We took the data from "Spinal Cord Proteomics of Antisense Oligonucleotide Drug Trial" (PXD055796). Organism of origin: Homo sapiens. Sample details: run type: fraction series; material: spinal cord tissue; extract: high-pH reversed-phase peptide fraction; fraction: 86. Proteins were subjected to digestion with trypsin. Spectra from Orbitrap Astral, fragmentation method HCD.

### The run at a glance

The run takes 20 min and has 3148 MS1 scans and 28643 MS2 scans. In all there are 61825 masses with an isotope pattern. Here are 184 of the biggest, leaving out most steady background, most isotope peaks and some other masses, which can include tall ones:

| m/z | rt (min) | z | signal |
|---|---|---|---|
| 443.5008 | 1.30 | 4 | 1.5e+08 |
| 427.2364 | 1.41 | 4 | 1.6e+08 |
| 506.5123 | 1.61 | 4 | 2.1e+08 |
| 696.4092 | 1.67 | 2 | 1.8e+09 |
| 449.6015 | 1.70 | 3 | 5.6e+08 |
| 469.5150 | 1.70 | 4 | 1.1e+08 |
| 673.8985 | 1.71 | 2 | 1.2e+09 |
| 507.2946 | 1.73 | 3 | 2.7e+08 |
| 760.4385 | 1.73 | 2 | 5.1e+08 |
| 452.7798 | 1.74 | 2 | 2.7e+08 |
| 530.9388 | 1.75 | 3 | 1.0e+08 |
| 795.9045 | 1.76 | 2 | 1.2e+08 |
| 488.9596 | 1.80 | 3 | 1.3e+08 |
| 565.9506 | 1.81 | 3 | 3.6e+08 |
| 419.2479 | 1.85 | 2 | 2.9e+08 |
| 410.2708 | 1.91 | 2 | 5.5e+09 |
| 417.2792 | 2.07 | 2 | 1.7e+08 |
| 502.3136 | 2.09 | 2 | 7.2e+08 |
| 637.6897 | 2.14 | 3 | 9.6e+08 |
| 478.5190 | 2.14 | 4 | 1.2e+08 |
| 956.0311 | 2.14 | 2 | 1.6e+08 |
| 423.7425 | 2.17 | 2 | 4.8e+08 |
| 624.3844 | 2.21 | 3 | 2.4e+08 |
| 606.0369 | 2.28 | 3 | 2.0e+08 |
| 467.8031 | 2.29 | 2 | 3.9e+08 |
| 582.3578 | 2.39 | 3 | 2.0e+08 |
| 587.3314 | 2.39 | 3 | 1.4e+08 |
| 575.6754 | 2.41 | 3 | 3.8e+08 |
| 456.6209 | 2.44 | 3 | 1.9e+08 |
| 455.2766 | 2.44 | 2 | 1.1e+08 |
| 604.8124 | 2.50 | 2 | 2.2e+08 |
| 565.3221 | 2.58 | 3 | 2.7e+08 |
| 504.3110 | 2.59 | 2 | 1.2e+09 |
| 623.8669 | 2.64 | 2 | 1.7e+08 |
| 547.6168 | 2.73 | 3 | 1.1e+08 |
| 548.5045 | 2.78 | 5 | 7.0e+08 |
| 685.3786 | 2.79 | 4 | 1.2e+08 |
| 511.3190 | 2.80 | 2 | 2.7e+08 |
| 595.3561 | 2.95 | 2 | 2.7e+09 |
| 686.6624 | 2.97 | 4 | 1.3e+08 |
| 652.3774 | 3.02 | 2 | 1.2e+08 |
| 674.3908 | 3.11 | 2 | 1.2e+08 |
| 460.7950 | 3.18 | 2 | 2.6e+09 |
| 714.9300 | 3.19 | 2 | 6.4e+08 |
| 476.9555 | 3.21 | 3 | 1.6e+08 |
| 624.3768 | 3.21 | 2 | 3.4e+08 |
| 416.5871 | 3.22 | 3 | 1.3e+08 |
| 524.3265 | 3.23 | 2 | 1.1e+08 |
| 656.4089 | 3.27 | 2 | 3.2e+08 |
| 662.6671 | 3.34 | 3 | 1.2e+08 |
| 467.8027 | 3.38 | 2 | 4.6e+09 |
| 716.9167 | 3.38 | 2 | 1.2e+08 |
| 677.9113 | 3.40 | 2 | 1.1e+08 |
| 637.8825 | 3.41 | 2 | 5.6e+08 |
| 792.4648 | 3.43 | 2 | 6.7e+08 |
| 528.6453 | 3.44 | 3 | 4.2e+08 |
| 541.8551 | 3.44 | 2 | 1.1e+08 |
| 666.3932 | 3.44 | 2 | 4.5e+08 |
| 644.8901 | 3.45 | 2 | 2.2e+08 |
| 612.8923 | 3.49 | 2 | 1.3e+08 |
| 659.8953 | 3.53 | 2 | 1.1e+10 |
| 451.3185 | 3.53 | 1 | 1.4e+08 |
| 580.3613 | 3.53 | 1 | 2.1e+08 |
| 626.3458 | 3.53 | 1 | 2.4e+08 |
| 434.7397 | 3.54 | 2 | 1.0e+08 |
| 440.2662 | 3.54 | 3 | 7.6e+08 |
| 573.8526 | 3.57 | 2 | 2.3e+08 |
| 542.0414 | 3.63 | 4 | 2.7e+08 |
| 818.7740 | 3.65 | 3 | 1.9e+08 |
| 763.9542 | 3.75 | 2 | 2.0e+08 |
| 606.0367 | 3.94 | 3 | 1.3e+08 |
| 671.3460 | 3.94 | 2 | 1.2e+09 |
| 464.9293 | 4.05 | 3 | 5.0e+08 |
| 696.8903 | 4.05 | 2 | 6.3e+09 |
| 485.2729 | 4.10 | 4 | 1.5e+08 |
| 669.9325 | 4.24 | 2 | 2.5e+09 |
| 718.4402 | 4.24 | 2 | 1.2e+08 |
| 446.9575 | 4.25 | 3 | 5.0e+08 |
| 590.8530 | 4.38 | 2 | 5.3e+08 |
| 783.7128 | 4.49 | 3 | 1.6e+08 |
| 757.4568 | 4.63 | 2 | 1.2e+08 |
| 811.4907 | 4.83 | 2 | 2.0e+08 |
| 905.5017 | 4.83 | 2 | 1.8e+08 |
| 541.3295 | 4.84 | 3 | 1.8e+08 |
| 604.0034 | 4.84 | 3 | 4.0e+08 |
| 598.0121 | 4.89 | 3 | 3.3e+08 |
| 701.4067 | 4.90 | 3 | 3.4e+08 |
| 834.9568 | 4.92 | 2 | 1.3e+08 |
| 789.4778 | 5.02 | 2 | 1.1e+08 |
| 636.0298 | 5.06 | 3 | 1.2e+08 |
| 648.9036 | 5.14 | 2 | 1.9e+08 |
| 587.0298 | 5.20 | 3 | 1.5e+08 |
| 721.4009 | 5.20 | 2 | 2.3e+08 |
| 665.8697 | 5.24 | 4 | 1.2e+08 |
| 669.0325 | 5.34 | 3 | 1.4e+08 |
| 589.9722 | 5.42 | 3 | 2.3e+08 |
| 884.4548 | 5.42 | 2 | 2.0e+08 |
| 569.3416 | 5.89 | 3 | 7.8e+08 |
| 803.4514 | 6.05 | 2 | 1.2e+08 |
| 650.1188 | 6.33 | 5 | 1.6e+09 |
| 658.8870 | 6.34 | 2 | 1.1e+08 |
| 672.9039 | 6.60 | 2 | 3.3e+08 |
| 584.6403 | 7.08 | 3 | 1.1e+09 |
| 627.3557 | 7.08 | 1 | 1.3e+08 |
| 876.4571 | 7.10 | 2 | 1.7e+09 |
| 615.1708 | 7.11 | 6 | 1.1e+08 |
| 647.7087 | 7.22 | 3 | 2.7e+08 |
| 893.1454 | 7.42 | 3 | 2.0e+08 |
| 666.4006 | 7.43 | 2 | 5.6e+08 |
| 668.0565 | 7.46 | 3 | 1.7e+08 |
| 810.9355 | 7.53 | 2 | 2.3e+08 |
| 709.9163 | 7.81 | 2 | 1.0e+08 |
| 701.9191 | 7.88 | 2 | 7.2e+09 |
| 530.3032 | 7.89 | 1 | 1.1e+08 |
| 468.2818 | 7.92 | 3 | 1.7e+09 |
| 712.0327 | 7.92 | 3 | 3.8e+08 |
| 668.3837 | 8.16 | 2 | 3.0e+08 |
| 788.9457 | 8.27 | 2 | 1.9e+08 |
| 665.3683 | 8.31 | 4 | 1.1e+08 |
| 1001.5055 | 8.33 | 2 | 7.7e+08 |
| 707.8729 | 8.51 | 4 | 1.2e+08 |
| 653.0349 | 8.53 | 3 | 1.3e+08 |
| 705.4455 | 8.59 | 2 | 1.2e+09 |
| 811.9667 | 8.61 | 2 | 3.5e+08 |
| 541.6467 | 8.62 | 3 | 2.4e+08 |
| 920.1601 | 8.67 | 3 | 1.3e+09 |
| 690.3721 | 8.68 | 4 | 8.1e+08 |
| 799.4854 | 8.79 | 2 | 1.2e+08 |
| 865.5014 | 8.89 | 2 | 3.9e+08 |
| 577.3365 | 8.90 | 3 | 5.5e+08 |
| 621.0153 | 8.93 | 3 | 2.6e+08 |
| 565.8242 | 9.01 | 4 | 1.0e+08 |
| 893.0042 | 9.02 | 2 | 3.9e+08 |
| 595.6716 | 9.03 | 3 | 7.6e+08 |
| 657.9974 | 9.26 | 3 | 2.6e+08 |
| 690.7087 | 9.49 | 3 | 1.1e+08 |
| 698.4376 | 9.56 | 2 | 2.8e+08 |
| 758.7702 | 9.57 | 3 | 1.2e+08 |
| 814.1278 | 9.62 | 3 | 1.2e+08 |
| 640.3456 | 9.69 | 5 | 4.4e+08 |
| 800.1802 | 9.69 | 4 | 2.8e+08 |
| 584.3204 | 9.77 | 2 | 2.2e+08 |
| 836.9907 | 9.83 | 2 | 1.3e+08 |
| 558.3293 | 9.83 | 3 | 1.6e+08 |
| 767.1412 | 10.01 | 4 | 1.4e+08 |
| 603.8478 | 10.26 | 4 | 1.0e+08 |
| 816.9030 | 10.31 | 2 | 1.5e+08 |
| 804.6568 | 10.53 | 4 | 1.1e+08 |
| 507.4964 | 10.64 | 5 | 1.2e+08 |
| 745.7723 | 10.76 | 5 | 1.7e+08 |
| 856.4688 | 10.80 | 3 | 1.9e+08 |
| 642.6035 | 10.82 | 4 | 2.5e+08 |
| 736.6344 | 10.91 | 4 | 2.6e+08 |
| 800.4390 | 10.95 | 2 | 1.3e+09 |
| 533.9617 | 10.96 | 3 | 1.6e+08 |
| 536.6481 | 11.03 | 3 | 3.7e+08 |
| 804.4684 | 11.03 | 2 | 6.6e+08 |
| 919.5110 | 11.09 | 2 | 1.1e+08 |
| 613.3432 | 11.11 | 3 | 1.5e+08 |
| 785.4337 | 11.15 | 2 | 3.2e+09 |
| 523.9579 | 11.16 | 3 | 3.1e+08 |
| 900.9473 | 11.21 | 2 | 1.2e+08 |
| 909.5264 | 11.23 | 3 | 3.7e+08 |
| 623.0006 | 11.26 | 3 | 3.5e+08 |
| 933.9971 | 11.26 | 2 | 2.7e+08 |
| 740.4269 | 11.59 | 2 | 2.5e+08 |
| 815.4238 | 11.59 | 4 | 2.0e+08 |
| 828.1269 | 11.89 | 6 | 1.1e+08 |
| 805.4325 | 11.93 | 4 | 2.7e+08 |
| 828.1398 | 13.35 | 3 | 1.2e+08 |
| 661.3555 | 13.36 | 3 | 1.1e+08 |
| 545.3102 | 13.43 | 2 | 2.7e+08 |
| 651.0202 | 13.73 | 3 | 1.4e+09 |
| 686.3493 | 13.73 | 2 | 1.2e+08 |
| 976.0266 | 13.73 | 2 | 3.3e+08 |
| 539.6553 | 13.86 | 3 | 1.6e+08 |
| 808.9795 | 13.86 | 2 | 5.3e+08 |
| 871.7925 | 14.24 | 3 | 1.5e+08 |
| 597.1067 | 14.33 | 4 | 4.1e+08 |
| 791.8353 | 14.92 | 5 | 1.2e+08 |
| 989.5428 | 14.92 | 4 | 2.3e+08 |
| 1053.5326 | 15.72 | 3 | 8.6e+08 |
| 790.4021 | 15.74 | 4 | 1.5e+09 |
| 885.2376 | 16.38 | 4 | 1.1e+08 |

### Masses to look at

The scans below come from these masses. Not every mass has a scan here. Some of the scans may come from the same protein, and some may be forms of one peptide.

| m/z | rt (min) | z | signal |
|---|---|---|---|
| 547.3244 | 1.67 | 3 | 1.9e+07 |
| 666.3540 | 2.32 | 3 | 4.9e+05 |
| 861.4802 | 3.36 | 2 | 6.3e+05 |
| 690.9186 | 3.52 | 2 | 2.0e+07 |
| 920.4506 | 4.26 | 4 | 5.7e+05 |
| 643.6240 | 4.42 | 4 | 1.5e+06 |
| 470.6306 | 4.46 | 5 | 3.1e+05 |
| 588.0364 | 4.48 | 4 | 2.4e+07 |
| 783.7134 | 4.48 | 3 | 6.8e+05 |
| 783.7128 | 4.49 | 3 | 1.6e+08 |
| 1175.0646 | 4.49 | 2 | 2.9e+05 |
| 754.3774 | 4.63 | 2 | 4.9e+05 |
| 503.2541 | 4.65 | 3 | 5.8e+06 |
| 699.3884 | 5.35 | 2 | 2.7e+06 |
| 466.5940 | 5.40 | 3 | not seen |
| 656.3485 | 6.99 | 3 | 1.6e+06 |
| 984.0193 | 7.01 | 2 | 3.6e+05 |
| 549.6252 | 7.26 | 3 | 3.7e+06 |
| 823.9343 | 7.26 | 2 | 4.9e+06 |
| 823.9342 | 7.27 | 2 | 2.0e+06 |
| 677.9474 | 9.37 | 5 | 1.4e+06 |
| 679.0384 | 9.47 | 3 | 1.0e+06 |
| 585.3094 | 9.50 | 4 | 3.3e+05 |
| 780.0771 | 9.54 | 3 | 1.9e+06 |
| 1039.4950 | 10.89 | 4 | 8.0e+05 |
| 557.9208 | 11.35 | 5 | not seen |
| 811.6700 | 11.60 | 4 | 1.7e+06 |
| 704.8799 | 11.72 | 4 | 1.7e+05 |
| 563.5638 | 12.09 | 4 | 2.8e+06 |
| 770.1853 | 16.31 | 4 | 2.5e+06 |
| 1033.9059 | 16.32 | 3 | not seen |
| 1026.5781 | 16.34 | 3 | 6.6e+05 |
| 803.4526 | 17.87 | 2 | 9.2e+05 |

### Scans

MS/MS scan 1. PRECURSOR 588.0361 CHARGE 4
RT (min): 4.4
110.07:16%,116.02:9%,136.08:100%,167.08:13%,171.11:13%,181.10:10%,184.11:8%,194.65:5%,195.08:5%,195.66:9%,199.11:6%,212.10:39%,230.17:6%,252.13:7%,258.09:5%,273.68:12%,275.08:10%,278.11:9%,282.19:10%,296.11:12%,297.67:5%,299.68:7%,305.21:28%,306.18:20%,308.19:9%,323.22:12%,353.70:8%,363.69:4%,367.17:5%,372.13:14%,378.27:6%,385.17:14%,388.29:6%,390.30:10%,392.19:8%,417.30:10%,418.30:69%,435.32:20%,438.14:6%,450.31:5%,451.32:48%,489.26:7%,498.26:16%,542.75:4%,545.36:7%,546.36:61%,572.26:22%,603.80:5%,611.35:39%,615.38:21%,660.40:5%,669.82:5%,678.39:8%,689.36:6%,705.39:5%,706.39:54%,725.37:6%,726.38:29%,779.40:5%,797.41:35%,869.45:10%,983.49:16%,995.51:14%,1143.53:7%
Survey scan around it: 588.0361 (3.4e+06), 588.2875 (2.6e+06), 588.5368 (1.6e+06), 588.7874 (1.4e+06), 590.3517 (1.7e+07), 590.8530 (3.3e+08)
Peptide call: (+304.21)-LQC(+57.02)YNC(+57.02)PNPTADC(+57.02)K(+304.21)
Reliability: almost certain
Assigned peaks: y1+ (451.32); y2+ (611.35); y2++ (306.18); y3+ (726.38); y3++ (363.69); y4+ (797.41); y6+ (995.51); y6++ (498.26); y8++ (603.80); b1+ (418.30); b2+ (546.36); b3+ (706.39); b4+ (869.45); b5+ (983.49); b6+ (1143.53); y2-NH3++ (297.67); y4-H2O+ (779.40); y6-H2O++ (489.26); b3-NH3+ (689.36); a1+ (390.30); a3+ (678.39); int(PT-CO) (171.11); int(PT-H2O) (181.10); int(PN-CO) (184.11); int(PT) (199.11); int(PN) (212.10); int(C(+57.02)P) (258.09); int(NC(+57.02)) (275.08); int(YN) (278.11); int(NC(+57.02)P) (372.13); int(PTAD) (385.17); int(C(+57.02)YN) (438.14); imm. Y (136.08); cleaved tag (305.21)

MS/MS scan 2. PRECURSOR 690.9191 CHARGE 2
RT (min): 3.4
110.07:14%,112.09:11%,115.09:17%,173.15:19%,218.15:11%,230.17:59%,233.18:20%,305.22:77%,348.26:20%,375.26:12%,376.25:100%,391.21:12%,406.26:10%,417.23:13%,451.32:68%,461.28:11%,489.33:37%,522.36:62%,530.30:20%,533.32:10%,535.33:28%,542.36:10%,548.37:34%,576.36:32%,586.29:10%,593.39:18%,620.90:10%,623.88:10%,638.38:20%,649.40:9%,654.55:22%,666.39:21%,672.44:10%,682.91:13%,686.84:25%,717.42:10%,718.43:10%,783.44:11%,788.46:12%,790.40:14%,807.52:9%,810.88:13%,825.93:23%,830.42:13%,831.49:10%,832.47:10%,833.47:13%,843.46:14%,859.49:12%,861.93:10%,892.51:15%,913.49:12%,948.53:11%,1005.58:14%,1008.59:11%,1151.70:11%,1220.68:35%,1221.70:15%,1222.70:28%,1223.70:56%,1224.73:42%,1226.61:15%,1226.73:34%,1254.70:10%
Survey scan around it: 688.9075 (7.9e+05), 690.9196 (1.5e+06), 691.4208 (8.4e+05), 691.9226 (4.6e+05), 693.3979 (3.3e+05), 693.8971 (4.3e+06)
Peptide call: (+304.21)-ALSDPAAK(+304.21)
Reliability: almost certain
Assigned peaks: y1+ (451.32); y2+ (522.36); y3+ (593.39); y6+ (892.51); y7+ (1005.58); b1+ (376.25); b2+ (489.33); b3+ (576.36); b5+ (788.46); b6+ (859.49); y4-H2O+ (672.44); a1+ (348.26); a3+ (548.37); a6+ (831.49); cleaved tag (305.22)

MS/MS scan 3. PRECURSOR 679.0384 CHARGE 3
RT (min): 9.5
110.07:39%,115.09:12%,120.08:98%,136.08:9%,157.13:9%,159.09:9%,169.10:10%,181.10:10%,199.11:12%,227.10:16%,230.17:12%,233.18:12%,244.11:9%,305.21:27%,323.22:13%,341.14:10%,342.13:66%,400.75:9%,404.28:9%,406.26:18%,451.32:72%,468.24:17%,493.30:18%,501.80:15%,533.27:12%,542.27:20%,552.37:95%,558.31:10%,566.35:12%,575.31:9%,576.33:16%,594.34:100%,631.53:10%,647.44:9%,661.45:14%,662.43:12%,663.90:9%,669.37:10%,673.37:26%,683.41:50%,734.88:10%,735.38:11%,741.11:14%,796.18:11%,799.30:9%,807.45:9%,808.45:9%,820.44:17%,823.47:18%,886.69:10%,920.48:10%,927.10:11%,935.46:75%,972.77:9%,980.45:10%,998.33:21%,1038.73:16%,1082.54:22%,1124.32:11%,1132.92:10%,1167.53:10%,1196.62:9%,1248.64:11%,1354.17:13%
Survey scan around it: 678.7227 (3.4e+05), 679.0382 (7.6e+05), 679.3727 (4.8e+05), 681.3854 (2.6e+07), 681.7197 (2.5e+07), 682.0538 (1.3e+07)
Peptide call: (+304.21)-TSTPEDFIRMTK(+304.21) with an M+1 precursor
Reliability: highly likely
Assigned peaks: y1+ (451.32); y2+ (552.37); y3+ (683.41); b1+ (406.26); b2+ (493.30); b3+ (594.34); b5+ (820.44); b6+ (935.46); b7+ (1082.54); b3-H2O+ (576.33); a3+ (566.35); int(TP-H2O) (181.10); int(TP) (199.11); int(PE) (227.10); int(PED) (342.13); imm. F (120.08); cleaved tag (305.21)

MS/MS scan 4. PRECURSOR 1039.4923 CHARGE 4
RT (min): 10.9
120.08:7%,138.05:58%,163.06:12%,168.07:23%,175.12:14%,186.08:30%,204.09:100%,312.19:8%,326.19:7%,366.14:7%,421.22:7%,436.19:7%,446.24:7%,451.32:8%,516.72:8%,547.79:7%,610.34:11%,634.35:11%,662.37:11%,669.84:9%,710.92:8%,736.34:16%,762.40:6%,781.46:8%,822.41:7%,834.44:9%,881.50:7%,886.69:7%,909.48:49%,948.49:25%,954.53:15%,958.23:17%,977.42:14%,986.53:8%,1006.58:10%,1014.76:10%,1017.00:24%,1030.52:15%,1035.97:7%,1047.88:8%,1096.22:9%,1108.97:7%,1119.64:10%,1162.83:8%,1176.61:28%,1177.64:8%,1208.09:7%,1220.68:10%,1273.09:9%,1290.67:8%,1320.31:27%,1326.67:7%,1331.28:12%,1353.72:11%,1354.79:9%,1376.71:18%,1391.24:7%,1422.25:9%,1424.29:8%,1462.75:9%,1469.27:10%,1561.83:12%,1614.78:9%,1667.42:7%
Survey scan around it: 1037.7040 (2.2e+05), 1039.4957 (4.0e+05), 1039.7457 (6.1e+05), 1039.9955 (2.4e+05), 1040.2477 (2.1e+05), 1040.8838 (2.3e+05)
Peptide call: (+304.21)-GSQGQFPLTQNVTVVEGGTAILTC(+57.02)R, glycosylated (about 1216 Da of glycan, composition uncertain), taking the precursor as the M+1 isotope peak
Reliability: highly likely
Assigned peaks: y1+ (175.12); y3+ (436.19); y5+ (662.37); y7+ (834.44); y8++ (446.24); y9+ (948.49); y11+ (1176.61); y13+ (1376.71); b4+ (634.35); b5+ (762.40); b6+ (909.48); b11+ (1462.75); b12+ (1561.83); HexNAc fragment oxonium (138.05); HexNAc-2H2O oxonium (168.07); HexNAc-H2O oxonium (186.08); HexNAc oxonium (204.09); HexHexNAc oxonium (366.14); Y5++++ (958.23); Y0++ (1469.27); int(PLT) (312.19); imm. F (120.08)

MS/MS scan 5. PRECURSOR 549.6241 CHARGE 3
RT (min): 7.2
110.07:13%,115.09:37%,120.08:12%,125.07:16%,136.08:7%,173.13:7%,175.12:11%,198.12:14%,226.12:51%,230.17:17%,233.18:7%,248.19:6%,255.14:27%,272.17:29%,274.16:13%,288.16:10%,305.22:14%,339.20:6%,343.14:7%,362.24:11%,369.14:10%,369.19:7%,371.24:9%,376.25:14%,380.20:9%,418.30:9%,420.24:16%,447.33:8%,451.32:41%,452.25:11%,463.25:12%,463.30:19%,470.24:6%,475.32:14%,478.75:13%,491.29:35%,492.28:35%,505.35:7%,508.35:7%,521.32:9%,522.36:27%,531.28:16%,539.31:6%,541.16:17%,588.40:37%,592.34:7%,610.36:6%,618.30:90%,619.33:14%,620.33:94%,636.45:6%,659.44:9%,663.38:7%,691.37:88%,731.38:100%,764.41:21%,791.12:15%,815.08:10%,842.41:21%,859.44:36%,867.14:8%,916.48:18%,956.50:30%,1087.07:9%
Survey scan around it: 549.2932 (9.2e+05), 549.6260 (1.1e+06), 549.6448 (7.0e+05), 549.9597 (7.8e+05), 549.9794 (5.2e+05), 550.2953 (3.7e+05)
Peptide call: (+304.21)-WEAPQISC(+57.02)VPR
Reliability: almost certain
Assigned peaks: y1+ (175.12); y2+ (272.17); y3+ (371.24); y4+ (531.28); y5+ (618.30); y6+ (731.38); y7+ (859.44); y8+ (956.50); y8++ (478.75); b1+ (491.29); b2+ (620.33); b3+ (691.37); b5+ (916.48); y2-NH3+ (255.14); y7-NH3+ (842.41); y8-NH3++ (470.24); a1+ (463.30); a2+ (592.34); a3+ (663.38); int(PQ-CO) (198.12); int(PQ) (226.12); int(PQI) (339.20); cleaved tag (305.22)

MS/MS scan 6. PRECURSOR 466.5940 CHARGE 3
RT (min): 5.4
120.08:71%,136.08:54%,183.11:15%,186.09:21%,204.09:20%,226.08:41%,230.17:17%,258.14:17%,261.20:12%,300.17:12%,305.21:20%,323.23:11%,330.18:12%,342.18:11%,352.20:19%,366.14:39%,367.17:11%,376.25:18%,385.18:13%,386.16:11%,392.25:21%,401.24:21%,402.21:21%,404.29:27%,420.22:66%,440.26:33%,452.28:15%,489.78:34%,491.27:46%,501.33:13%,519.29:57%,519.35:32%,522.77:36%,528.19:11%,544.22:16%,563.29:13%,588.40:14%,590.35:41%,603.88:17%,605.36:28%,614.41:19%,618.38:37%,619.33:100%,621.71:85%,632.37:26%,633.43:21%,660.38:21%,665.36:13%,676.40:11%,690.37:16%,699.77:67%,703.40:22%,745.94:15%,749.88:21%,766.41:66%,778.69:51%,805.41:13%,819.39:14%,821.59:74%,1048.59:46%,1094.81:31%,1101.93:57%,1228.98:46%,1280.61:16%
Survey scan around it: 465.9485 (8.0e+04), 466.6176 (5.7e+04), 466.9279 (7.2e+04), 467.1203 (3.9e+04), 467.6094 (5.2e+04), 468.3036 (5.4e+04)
Peptide call: (+304.21)-ADQFLVGTSR
Reliability: almost certain
Assigned peaks: y4+ (420.22); y5+ (519.29); y6+ (632.37); b1+ (376.25); b2+ (491.27); b3+ (619.33); b4+ (766.41); y4-H2O+ (402.21); int(VGT) (258.14); imm. F (120.08); cleaved tag (305.21)

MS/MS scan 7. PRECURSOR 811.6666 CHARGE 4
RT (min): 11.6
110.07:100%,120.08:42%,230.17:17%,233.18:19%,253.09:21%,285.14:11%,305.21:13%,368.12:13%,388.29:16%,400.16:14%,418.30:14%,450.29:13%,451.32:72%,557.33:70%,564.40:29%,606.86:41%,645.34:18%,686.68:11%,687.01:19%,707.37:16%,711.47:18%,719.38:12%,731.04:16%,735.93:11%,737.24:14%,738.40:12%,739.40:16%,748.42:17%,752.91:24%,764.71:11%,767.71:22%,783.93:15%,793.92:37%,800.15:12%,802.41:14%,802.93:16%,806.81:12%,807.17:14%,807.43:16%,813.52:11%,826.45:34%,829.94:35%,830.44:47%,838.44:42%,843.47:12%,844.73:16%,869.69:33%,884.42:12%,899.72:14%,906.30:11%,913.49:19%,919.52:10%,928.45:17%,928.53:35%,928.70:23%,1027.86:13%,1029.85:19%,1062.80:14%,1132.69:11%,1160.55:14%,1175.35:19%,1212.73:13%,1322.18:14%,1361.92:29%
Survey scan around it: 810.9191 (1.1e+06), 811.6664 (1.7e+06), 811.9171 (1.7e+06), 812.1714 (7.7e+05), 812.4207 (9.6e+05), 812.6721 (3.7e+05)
Peptide call: unassigned

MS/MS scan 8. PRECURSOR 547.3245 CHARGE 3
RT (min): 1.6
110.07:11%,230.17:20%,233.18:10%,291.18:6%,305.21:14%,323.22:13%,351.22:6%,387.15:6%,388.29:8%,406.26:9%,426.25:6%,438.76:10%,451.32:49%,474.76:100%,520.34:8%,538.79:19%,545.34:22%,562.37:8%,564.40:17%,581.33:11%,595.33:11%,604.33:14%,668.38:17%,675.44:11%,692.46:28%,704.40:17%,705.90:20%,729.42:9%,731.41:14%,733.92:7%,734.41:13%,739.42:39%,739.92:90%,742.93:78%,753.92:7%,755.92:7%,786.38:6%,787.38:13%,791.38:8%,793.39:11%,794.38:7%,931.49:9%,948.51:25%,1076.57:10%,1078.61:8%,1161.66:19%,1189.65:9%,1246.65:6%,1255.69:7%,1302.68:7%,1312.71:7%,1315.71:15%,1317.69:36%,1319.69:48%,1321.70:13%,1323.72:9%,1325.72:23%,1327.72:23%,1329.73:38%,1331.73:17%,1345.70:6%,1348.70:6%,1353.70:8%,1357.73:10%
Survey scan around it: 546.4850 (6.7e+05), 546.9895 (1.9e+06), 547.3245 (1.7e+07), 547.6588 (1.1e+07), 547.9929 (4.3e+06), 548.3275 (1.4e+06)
Peptide call: (+304.21)-TRPSSDQLK(+304.21)
Reliability: almost certain
Assigned peaks: y1+ (451.32); y2+ (564.40); y3+ (692.46); y7+ (1078.61); b1+ (406.26); b2+ (562.37); b6+ (948.51); b6++ (474.76); b7+ (1076.57); b7++ (538.79); b8+ (1189.65); b8++ (595.33); y3-NH3+ (675.44); y5-H2O++ (438.76); b2-NH3+ (545.34); b4-NH3+ (729.42); b6-NH3+ (931.49); a8+ (1161.66); int(PSSD) (387.15); cleaved tag (305.21)

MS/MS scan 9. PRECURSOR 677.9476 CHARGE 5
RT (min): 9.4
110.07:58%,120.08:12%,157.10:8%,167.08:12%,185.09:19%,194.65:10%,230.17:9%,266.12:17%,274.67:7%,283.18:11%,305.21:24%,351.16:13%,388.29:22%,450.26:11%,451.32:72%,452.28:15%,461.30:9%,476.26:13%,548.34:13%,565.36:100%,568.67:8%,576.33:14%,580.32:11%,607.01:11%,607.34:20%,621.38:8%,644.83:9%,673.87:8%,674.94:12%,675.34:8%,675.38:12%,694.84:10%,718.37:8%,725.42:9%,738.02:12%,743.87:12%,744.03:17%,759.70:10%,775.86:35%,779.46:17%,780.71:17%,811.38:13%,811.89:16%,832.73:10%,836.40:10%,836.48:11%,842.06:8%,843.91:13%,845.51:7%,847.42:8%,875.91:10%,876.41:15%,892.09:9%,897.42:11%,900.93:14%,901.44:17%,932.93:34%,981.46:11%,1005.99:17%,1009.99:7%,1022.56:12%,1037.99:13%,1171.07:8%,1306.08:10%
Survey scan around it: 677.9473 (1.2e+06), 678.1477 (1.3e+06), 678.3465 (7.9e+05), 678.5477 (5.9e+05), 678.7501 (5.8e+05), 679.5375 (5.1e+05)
Peptide call: (+304.21)-FIVDGWHEM(+15.99)DAENPLHQPSPSLNK(+304.21)
Reliability: almost certain
Assigned peaks: y1+ (451.32); y2++ (283.18); b1+ (452.28); b2+ (565.36); b4+ (779.46); b5+ (836.48); b6+ (1022.56); b7++ (580.32); b8++ (644.83); b10++ (775.86); b11++ (811.38); b12++ (875.91); b13++ (932.93); b14++ (981.46); b15++ (1037.99); b16+++ (738.02); b17+++ (780.71); b19+++ (842.06); y2-NH3+ (548.34); y2-NH3++ (274.67); y5-NH3+ (845.51); int(PS-CO) (157.10); int(PS-H2O) (167.08); int(PS) (185.09); int(HQ) (266.12); int(PLHQ) (476.26); imm. H (110.07); imm. F (120.08); cleaved tag (305.21); b11++ M+1 (811.89); b12++ M+1 (876.41)

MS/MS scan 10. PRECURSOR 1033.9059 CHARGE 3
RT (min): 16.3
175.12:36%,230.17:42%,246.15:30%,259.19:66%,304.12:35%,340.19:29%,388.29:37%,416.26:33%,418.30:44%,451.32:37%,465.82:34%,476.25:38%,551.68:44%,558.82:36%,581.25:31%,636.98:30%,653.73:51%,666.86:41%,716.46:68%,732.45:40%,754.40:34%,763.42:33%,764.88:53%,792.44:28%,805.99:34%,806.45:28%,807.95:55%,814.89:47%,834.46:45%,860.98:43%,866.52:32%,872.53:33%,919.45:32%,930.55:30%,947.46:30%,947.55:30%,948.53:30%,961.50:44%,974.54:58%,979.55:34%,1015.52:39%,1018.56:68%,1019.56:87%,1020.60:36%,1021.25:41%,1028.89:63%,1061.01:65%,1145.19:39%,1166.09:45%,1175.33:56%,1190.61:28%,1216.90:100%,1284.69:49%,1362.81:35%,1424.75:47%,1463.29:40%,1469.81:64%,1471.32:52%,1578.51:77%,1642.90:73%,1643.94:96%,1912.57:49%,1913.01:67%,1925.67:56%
Peptide call: (+304.21)-GVAALTSDPAVQAIVLDTASDVLDK(+304.21) + a sodium ion in place of a proton (+21.982 Da) (site open)
Reliability: less likely
Assigned peaks: y1+ (451.32); y12++ (807.95); y22++ (1284.69); b5+ (716.46); b8+ (1019.56); y13-H2O++ (834.46)

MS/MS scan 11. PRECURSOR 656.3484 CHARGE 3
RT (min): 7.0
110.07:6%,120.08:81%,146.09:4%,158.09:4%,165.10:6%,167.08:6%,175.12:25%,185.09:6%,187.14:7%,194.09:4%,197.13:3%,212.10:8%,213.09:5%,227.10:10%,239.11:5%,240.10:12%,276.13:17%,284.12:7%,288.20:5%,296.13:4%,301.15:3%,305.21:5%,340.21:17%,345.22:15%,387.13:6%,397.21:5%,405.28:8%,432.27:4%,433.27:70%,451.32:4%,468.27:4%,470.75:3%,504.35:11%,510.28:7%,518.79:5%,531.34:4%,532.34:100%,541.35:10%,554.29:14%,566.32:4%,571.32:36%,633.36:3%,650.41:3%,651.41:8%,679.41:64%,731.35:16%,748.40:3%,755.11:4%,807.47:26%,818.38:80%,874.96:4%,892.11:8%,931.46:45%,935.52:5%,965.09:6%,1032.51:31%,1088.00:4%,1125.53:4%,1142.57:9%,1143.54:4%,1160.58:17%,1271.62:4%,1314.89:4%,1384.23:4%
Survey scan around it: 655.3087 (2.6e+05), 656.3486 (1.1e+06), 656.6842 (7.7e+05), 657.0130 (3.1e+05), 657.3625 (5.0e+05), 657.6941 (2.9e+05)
Peptide call: (+304.21)-QVFQQTISC(+57.02)PEGLR
Reliability: almost certain
Assigned peaks: y1+ (175.12); y2+ (288.20); y3+ (345.22); y5+ (571.32); y6+ (731.35); y7+ (818.38); y8+ (931.46); y9+ (1032.51); y10+ (1160.58); b1+ (433.27); b2+ (532.34); b3+ (679.41); b4+ (807.47); b5+ (935.52); y1-NH3+ (158.09); y5-NH3+ (554.29); y10-H2O+ (1142.57); y10-NH3+ (1143.54); y11-NH3+ (1271.62); a1+ (405.28); a2+ (504.35); a3+ (651.41); int(PE) (227.10); int(FQ) (276.13); int(PEG) (284.12); int(C(+57.02)PE) (387.13); int(PEGL) (397.21); imm. F (120.08); cleaved tag (305.21)

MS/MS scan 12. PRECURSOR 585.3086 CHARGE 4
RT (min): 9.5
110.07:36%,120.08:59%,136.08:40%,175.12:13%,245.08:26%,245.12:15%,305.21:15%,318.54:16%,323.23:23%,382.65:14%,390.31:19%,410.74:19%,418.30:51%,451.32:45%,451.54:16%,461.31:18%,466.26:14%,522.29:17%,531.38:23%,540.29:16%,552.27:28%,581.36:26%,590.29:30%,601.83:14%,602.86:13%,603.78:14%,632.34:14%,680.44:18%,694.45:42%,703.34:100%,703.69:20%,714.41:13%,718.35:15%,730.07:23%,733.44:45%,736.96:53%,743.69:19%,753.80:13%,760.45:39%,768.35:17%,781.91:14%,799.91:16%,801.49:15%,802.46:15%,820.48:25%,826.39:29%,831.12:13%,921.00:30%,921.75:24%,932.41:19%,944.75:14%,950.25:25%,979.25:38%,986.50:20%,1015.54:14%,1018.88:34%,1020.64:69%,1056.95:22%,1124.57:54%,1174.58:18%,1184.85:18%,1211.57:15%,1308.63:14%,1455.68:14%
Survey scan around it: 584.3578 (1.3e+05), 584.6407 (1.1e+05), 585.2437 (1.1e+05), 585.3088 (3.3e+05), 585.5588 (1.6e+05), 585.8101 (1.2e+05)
Peptide call: (+304.21)-LLSDSLPPSTGTFQEAQSR
Reliability: almost certain
Assigned peaks: y1+ (175.12); y5+ (590.29); y6+ (718.35); y11+ (1211.57); y12+ (1308.63); y13++ (703.34); b1+ (418.30); b2+ (531.38); b4+ (733.44); b5+ (820.48); y2-NH3+ (245.12); b5-H2O+ (802.46); a1+ (390.31); imm. F (120.08); cleaved tag (305.21)

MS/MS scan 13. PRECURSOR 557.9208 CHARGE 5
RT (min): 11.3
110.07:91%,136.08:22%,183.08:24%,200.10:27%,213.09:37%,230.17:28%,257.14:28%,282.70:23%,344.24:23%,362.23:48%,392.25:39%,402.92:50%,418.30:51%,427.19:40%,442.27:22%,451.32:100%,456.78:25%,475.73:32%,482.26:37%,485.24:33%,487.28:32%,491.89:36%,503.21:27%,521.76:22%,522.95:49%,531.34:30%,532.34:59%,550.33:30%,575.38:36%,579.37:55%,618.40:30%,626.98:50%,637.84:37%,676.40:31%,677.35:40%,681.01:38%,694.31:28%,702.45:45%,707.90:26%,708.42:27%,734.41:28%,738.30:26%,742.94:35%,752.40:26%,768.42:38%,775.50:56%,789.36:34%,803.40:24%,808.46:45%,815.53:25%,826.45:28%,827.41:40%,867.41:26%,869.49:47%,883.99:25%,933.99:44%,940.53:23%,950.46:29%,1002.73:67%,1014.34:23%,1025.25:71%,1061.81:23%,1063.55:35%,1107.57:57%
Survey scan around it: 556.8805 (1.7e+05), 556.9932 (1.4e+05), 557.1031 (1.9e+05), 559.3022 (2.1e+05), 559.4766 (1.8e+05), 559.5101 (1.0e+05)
Peptide call: (+304.21)-GLGAVILVHAEN(+0.98)GDLIAQEQK(+304.21) with an M+1 precursor
Reliability: more likely than not
Assigned peaks: y1+ (451.32); y2+ (579.37); y3+ (708.42); y20+++ (808.46); b1+ (362.23); b3+ (532.34); b5+ (702.45); b6+ (815.53); b10++ (618.40); b14++ (826.45); imm. H (110.07)

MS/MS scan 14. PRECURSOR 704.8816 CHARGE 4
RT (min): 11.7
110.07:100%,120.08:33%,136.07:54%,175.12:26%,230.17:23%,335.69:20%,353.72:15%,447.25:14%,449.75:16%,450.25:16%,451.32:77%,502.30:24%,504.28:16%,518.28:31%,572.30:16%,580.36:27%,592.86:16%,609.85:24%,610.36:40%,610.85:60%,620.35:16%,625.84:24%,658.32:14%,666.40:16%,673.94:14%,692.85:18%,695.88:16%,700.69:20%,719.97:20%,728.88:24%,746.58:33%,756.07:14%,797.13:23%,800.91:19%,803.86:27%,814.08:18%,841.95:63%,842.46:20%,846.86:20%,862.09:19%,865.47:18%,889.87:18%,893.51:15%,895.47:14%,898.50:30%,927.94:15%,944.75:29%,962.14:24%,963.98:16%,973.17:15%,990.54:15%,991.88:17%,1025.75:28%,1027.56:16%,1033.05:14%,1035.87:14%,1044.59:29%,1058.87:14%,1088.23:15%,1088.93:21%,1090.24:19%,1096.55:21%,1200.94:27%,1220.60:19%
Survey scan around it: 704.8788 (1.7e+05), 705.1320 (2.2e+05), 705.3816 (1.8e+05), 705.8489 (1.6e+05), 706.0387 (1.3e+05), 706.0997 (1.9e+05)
Peptide call: (+304.21)-LHDVEHVLIDVGTGYYVEK(+304.21), carrying a sodium ion in place of a proton (+21.982 Da) at an undetermined site
Reliability: about even
Assigned peaks: y1+ (451.32); y2+ (580.36); y10++ (728.88); y12++ (841.95); b3++ (335.69); b5+ (898.50); b5++ (449.75); b6++ (518.28); imm. H (110.07); imm. Y (136.07); b5++ M+1 (450.25)

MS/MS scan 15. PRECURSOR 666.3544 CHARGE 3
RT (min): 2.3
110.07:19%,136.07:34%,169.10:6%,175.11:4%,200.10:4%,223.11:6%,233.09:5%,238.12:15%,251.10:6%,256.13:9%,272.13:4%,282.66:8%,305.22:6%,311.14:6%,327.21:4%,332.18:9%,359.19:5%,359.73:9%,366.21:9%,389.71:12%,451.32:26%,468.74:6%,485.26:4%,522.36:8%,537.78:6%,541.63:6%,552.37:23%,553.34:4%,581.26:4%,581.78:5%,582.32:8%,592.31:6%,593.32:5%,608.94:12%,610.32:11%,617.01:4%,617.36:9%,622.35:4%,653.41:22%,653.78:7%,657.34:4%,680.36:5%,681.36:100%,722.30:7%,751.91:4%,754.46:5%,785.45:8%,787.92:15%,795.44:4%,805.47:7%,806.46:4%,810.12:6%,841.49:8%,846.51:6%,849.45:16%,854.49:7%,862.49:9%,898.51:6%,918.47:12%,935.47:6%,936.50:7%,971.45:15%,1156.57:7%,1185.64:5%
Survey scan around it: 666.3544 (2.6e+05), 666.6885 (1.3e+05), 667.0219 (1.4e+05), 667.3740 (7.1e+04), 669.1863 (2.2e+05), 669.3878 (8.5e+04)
Peptide call: (+304.21)-M(+15.99)ASAPASYGSTTTK(+304.21)
Reliability: almost certain
Assigned peaks: y1+ (451.32); y2+ (552.37); y3+ (653.41); y3++ (327.21); y4+ (754.46); y5+ (841.49); y6+ (898.51); b3+ (610.32); b4+ (681.36); b6+ (849.45); b9+ (1156.57); b3-H2O+ (592.31); b4-CH4SO+ (617.36); b6-CH4SO+ (785.45); b7-H2O+ (918.47); a3+ (582.32); int(AP) (169.10); int(SY-CO) (223.11); int(SY-H2O) (233.09); int(SAP-H2O) (238.12); int(SY) (251.10); int(SAP) (256.13); imm. Y (136.07)

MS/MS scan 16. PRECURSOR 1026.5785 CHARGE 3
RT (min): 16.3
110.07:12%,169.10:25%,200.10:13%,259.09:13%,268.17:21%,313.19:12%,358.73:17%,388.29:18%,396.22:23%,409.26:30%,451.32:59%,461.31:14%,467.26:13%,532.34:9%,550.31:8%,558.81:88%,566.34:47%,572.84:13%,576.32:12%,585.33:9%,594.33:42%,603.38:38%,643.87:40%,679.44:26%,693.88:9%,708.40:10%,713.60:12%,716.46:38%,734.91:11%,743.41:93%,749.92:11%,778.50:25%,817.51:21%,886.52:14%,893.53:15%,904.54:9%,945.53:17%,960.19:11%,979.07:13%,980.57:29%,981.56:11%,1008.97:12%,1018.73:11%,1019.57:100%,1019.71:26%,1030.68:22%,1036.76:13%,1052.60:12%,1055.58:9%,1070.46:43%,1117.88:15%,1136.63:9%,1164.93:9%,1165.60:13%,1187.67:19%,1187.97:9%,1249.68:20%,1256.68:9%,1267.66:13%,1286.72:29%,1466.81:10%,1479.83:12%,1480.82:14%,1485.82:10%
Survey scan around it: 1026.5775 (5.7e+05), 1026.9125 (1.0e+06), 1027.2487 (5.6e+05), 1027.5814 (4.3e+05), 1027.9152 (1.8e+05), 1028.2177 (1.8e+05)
Peptide call: (+304.21)-GVAALTSDPAVQAIVLDTASDVLDK(+304.21)
Reliability: almost certain
Assigned peaks: y1+ (451.32); y2+ (566.34); y3+ (679.44); y4+ (778.50); y5+ (893.53); y6+ (980.57); y9+ (1267.66); y11+ (1479.83); y16++ (981.56); b2+ (461.31); b3+ (532.34); b4+ (603.38); b5+ (716.46); b6+ (817.51); b7+ (904.54); b8+ (1019.57); b10+ (1187.67); b11+ (1286.72); b13+ (1485.82); y9-H2O+ (1249.68); b7-H2O+ (886.52); int(PA) (169.10); int(QA) (200.10); int(PAV) (268.17); int(QAI) (313.19); int(PAVQ) (396.22); int(PAVQA) (467.26); y11+ M+1 (1480.82)

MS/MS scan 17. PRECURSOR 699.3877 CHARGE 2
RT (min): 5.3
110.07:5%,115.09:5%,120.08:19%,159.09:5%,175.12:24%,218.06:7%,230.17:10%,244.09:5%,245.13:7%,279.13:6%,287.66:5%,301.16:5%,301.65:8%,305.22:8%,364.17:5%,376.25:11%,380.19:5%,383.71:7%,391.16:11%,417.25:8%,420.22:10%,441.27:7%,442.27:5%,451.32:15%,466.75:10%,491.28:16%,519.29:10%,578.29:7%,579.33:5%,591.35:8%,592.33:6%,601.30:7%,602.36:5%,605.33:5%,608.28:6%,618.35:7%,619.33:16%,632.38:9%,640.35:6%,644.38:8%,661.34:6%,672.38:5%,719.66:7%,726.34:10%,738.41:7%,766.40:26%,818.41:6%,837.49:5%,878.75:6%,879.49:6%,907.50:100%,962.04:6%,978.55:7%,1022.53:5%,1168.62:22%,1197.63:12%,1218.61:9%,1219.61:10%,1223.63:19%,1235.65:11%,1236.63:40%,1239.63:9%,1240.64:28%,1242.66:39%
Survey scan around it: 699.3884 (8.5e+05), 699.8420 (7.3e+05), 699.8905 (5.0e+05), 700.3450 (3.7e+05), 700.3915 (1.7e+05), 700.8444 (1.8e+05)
The same neutral mass as scan 6, at another charge and at about the same time. The peaks in common include scan 6's b1+, b2+, b3+, b4+, y4+, y5+ and y6+.
Peptide call: (+304.21)-ADQFLVGTSR
Reliability: almost certain
Assigned peaks: y1+ (175.12); y4+ (420.22); y5+ (519.29); y6+ (632.38); y8+ (907.50); y9+ (1022.53); b1+ (376.25); b2+ (491.28); b3+ (619.33); b4+ (766.40); b5+ (879.49); b6+ (978.55); y2-NH3+ (245.13); a4+ (738.41); int(DQF) (391.16); int(FLVG) (417.25); imm. F (120.08)

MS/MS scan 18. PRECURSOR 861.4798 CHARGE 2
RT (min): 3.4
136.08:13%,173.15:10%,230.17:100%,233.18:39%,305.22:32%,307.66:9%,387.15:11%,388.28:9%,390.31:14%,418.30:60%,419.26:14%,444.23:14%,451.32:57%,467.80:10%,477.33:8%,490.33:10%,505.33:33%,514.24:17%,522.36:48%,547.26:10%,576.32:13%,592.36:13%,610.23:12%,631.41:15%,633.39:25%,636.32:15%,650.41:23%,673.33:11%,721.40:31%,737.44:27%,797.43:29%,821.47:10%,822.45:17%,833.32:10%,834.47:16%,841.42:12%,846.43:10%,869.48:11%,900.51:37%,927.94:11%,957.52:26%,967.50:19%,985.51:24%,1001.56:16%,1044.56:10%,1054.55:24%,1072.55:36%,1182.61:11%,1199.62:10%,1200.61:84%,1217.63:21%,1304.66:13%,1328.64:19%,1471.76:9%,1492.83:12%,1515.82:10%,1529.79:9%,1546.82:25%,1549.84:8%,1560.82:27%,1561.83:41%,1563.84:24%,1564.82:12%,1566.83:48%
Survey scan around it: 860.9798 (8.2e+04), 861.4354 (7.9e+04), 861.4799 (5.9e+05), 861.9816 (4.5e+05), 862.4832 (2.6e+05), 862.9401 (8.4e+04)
Peptide call: (+304.21)-LSSETYSQAK(+304.21)
Reliability: almost certain
Assigned peaks: y1+ (451.32); y2+ (522.36); y3+ (650.41); y4+ (737.44); y5+ (900.51); y6+ (1001.56); y8+ (1217.63); y9+ (1304.66); b1+ (418.30); b2+ (505.33); b3+ (592.36); b4+ (721.40); b5+ (822.45); b6+ (985.51); b7+ (1072.55); b8+ (1200.61); y3-NH3+ (633.39); y8-H2O+ (1199.62); b6-H2O+ (967.50); b7-H2O+ (1054.55); b8-H2O+ (1182.61); a1+ (390.31); a2+ (477.33); a6+ (957.52); imm. Y (136.08); cleaved tag (305.22)

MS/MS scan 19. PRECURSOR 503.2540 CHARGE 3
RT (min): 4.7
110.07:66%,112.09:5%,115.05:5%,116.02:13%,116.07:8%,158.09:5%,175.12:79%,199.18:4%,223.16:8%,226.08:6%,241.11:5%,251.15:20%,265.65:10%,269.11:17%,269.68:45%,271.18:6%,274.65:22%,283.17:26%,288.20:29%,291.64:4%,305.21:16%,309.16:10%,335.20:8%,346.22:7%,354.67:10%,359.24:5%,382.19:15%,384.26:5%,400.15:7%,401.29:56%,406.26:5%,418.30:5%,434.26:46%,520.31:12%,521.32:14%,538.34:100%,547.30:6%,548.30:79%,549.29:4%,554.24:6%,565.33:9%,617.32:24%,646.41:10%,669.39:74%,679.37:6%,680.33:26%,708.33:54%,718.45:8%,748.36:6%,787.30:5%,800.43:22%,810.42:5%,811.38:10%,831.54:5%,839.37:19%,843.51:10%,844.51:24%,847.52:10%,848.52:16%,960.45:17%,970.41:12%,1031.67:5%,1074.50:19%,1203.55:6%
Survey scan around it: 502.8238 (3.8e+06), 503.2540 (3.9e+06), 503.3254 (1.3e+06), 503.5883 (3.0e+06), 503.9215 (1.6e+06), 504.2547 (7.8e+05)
Peptide call: (+304.21)-ENC(+57.02)MMHLLR
Reliability: almost certain
Assigned peaks: y1+ (175.12); y2+ (288.20); y3+ (401.29); y4+ (538.34); y4++ (269.68); y5+ (669.39); y5++ (335.20); y6+ (800.43); y7+ (960.45); y8+ (1074.50); b1+ (434.26); b2+ (548.30); b3+ (708.33); b4+ (839.37); b5+ (970.41); b6++ (554.24); y1-NH3+ (158.09); y2-NH3+ (271.18); y3-NH3+ (384.26); y4-NH3+ (521.32); a1+ (406.26); a2+ (520.31); a3+ (680.33); a4+ (811.38); int(HL-CO) (223.16); int(MH-CO) (241.11); int(HL) (251.15); int(MH) (269.11); int(MHL) (382.19); int(MMH) (400.15); imm. H (110.07); imm. R-NH3 (112.09); cleaved tag (305.21)

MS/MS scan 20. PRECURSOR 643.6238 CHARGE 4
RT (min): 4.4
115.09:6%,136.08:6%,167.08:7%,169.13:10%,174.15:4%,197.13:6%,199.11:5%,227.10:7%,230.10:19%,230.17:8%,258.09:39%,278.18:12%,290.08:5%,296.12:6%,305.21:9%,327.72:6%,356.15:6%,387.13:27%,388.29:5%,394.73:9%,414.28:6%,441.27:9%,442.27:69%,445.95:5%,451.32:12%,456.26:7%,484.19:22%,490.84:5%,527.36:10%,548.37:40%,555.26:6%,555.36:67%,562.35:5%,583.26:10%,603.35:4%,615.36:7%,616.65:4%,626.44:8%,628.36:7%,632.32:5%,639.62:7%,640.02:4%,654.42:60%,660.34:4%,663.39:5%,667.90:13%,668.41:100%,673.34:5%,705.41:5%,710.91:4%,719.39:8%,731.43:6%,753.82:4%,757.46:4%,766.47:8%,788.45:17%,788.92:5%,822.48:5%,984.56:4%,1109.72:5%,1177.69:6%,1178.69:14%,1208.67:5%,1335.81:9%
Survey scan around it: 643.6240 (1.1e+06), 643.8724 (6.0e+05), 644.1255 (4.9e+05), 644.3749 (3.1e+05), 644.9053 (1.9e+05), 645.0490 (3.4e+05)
Peptide call: (+304.21)-HIVPC(+57.02)EPVPEEK(+304.21)PK(+304.21)
Reliability: almost certain
Assigned peaks: y1+ (451.32); y2+ (548.37); y3++ (490.84); y4+ (1109.72); y6+ (1335.81); y6++ (668.41); y6+++ (445.95); y8++ (766.47); y11+++ (640.02); b1+ (442.27); b2+ (555.36); b2++ (278.18); b3+ (654.42); b3++ (327.72); b5++ (456.26); y8-H2O++ (757.46); y9-NH3++ (822.48); a1+ (414.28); a2+ (527.36); a3+ (626.44); int(VP-CO) (169.13); int(VP) (197.13); int(EP-CO) (199.11); int(EP) (227.10); int(PC(+57.02)-CO) (230.10); int(PC(+57.02)) (258.09); int(C(+57.02)E) (290.08); int(PEE) (356.15); int(PC(+57.02)E) (387.13); int(PC(+57.02)EP) (484.19); int(EK(+304.21)) (562.35); int(PEEK(+304.21)) (788.45); cleaved tag (305.21)

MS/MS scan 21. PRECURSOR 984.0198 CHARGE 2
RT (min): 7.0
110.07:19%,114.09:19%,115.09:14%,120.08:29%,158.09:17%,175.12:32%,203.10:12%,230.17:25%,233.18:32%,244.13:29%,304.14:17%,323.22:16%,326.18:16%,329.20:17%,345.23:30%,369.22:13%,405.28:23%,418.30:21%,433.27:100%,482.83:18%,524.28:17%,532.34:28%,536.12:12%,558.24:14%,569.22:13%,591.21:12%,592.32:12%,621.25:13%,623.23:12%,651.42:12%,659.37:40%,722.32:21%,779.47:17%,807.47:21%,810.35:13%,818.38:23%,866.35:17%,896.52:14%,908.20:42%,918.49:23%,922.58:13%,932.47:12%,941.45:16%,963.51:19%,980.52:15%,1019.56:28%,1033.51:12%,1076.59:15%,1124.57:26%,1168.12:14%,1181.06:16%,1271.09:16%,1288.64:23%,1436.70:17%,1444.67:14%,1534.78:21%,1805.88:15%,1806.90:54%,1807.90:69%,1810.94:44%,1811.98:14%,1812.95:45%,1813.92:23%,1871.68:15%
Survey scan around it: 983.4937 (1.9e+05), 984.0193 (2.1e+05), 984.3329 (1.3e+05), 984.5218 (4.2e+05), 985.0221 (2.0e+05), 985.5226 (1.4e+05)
Same neutral mass as scan 11, in a different charge state and at about the same time. The peaks in common include that scan's b1+, b2+, b4+, y1+, y3+ and y7+.
Peptide call: (+304.21)-QVFQQTISC(+57.02)PEGLR
Reliability: almost certain
Assigned peaks: y1+ (175.12); y3+ (345.23); y7+ (818.38); y11+ (1288.64); y13+ (1534.78); b1+ (433.27); b2+ (532.34); b4+ (807.47); y1-NH3+ (158.09); b5-NH3+ (918.49); b6-NH3+ (1019.56); a1+ (405.28); a3+ (651.42); a4+ (779.47); imm. F (120.08)

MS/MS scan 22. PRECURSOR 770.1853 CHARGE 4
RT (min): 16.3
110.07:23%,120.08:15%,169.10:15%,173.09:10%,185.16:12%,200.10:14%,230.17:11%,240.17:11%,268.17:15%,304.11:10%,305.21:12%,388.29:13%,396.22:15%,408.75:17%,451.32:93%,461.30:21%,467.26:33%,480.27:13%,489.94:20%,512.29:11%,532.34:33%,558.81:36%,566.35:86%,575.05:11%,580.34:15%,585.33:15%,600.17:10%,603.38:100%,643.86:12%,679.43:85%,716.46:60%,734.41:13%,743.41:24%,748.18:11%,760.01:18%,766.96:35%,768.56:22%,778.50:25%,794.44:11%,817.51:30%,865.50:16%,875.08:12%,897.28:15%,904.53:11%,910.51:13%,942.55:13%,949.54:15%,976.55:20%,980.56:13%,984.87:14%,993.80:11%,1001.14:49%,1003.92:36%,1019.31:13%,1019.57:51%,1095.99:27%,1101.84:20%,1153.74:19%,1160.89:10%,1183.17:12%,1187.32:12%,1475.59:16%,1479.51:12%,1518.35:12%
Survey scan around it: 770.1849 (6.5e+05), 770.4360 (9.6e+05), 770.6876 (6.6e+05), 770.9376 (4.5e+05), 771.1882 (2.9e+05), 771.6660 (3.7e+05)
The same neutral mass as scan 16, in a different charge state and at about the same time. Recurring here: that scan's b6+, b7+, b8+, y1+, y2+, y3+, y4+ and y6+.
Peptide call: (+304.21)-GVAALTSDPAVQAIVLDTASDVLDK(+304.21)
Reliability: almost certain
Assigned peaks: y1+ (451.32); y2+ (566.35); y3+ (679.43); y4+ (778.50); y6+ (980.56); b2+ (461.30); b3+ (532.34); b4+ (603.38); b5+ (716.46); b6+ (817.51); b7+ (904.53); b8+ (1019.57); int(PA) (169.10); int(TA) (173.09); int(QA) (200.10); int(PAV) (268.17); int(TSD) (304.11); int(PAVQ) (396.22); int(PAVQA) (467.26); int(PAVQAI) (580.34); cleaved tag (305.21)

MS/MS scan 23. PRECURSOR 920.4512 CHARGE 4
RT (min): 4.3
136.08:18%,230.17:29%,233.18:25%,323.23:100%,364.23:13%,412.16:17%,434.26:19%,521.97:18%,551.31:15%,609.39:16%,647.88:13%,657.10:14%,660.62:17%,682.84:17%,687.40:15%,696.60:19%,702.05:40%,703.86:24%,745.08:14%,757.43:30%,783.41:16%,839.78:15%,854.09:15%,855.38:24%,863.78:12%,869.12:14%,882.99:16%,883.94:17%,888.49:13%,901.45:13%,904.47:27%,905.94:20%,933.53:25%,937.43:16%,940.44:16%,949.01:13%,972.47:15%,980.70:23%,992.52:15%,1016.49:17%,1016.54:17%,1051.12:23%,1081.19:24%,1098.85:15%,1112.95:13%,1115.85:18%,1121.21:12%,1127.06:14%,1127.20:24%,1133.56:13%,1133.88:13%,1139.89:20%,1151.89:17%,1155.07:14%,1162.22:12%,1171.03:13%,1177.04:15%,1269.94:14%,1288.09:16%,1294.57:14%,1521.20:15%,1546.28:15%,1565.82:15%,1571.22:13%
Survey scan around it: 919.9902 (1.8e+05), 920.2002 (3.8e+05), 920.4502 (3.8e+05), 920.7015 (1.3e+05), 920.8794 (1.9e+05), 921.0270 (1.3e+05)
Peptide call: no peptide assigned

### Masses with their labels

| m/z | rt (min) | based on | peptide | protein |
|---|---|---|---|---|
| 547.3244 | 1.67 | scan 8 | (+304.21)-TRPSSDQLK(+304.21) | SPART |
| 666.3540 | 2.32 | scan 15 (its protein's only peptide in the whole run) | (+304.21)-M(+15.99)ASAPASYGSTTTK(+304.21) | SCFD1 (rests on one peptide) |
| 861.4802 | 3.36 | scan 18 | (+304.21)-LSSETYSQAK(+304.21) | NSUN2 |
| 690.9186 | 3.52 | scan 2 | (+304.21)-ALSDPAAK(+304.21) | ABR |
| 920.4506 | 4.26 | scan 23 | unknown | - |
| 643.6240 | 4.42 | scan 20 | (+304.21)-HIVPC(+57.02)EPVPEEK(+304.21)PK(+304.21) | SPART |
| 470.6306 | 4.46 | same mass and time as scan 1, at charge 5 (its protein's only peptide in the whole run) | (+304.21)-LQC(+57.02)YNC(+57.02)PNPTADC(+57.02)K(+304.21) | CD59 (rests on one peptide) |
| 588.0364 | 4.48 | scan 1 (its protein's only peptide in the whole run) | (+304.21)-LQC(+57.02)YNC(+57.02)PNPTADC(+57.02)K(+304.21) | CD59 (rests on one peptide) |
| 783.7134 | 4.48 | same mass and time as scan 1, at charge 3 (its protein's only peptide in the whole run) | (+304.21)-LQC(+57.02)YNC(+57.02)PNPTADC(+57.02)K(+304.21) | CD59 (rests on one peptide) |
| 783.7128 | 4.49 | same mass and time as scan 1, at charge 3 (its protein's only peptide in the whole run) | (+304.21)-LQC(+57.02)YNC(+57.02)PNPTADC(+57.02)K(+304.21) | CD59 (rests on one peptide) |
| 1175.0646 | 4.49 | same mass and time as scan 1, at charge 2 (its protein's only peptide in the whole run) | (+304.21)-LQC(+57.02)YNC(+57.02)PNPTADC(+57.02)K(+304.21) | CD59 (rests on one peptide) |
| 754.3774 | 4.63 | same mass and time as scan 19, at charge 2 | (+304.21)-ENC(+57.02)MMHLLR | ABR |
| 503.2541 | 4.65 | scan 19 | (+304.21)-ENC(+57.02)MMHLLR | ABR |
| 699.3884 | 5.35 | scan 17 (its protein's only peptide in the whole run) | (+304.21)-ADQFLVGTSR | EML4 (rests on one peptide) |
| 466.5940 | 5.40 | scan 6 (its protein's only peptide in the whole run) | (+304.21)-ADQFLVGTSR | EML4 (rests on one peptide) |
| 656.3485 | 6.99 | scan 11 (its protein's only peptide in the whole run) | (+304.21)-QVFQQTISC(+57.02)PEGLR | IRF3 (rests on one peptide) |
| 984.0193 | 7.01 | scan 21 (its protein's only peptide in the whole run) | (+304.21)-QVFQQTISC(+57.02)PEGLR | IRF3 (rests on one peptide) |
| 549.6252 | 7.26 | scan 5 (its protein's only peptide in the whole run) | (+304.21)-WEAPQISC(+57.02)VPR | BCAN (rests on one peptide) |
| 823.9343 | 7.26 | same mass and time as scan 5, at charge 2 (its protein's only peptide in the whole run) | (+304.21)-WEAPQISC(+57.02)VPR | BCAN (rests on one peptide) |
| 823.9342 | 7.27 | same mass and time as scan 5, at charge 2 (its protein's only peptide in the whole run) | (+304.21)-WEAPQISC(+57.02)VPR | BCAN (rests on one peptide) |
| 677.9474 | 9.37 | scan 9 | (+304.21)-FIVDGWHEM(+15.99)DAENPLHQPSPSLNK(+304.21) | HADH |
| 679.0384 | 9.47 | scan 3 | (+304.21)-TSTPEDFIRMTK(+304.21) with an M+1 precursor | TLN1 |
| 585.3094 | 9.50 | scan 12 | (+304.21)-LLSDSLPPSTGTFQEAQSR | TLN1 |
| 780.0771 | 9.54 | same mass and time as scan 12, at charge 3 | (+304.21)-LLSDSLPPSTGTFQEAQSR | TLN1 |
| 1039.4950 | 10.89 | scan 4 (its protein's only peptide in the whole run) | (+304.21)-GSQGQFPLTQNVTVVEGGTAILTC(+57.02)R, glycosylated (about 1216 Da of glycan, composition uncertain), taking the precursor as the M+1 isotope peak | CADM2 (rests on one peptide) |
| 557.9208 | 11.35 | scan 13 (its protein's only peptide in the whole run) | (+304.21)-GLGAVILVHAEN(+0.98)GDLIAQEQK(+304.21) with an M+1 precursor (uncertain) | CRMP1, if the peptide is right (rests on one peptide) |
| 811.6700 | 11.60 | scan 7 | unknown | - |
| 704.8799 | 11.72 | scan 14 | (+304.21)-LHDVEHVLIDVGTGYYVEK(+304.21) + a sodium ion in place of a proton (+21.982 Da) (site open) (only a guess) | PFDN5, if the peptide is right |
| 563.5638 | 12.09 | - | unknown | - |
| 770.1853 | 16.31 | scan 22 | (+304.21)-GVAALTSDPAVQAIVLDTASDVLDK(+304.21) | TLN1 |
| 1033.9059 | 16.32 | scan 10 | (+304.21)-GVAALTSDPAVQAIVLDTASDVLDK(+304.21), carrying a sodium ion in place of a proton (+21.982 Da) at an undetermined site (only a guess) | TLN1, if the peptide is right |
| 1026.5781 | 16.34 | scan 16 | (+304.21)-GVAALTSDPAVQAIVLDTASDVLDK(+304.21) | TLN1 |
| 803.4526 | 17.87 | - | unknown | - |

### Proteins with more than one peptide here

- Scans 2 and 19: 2 peptides of Active breakpoint cluster region-related protein (ABR, Q12979). These scans cover residues 746-762 of its 859 residues.
- Scans 3, 12, 16 and 22: 3 peptides of Talin-1 (TLN1, Q9Y490). These scans cover residues 1137-1161, 1223-1241 and 2169-2180 of its 2541 residues. Scan 10 may belong here too.
- Scans 8 and 20: 2 peptides of Spartin (SPART, Q8N0X7). These scans cover residues 354-362 and 401-414 of its 666 residues.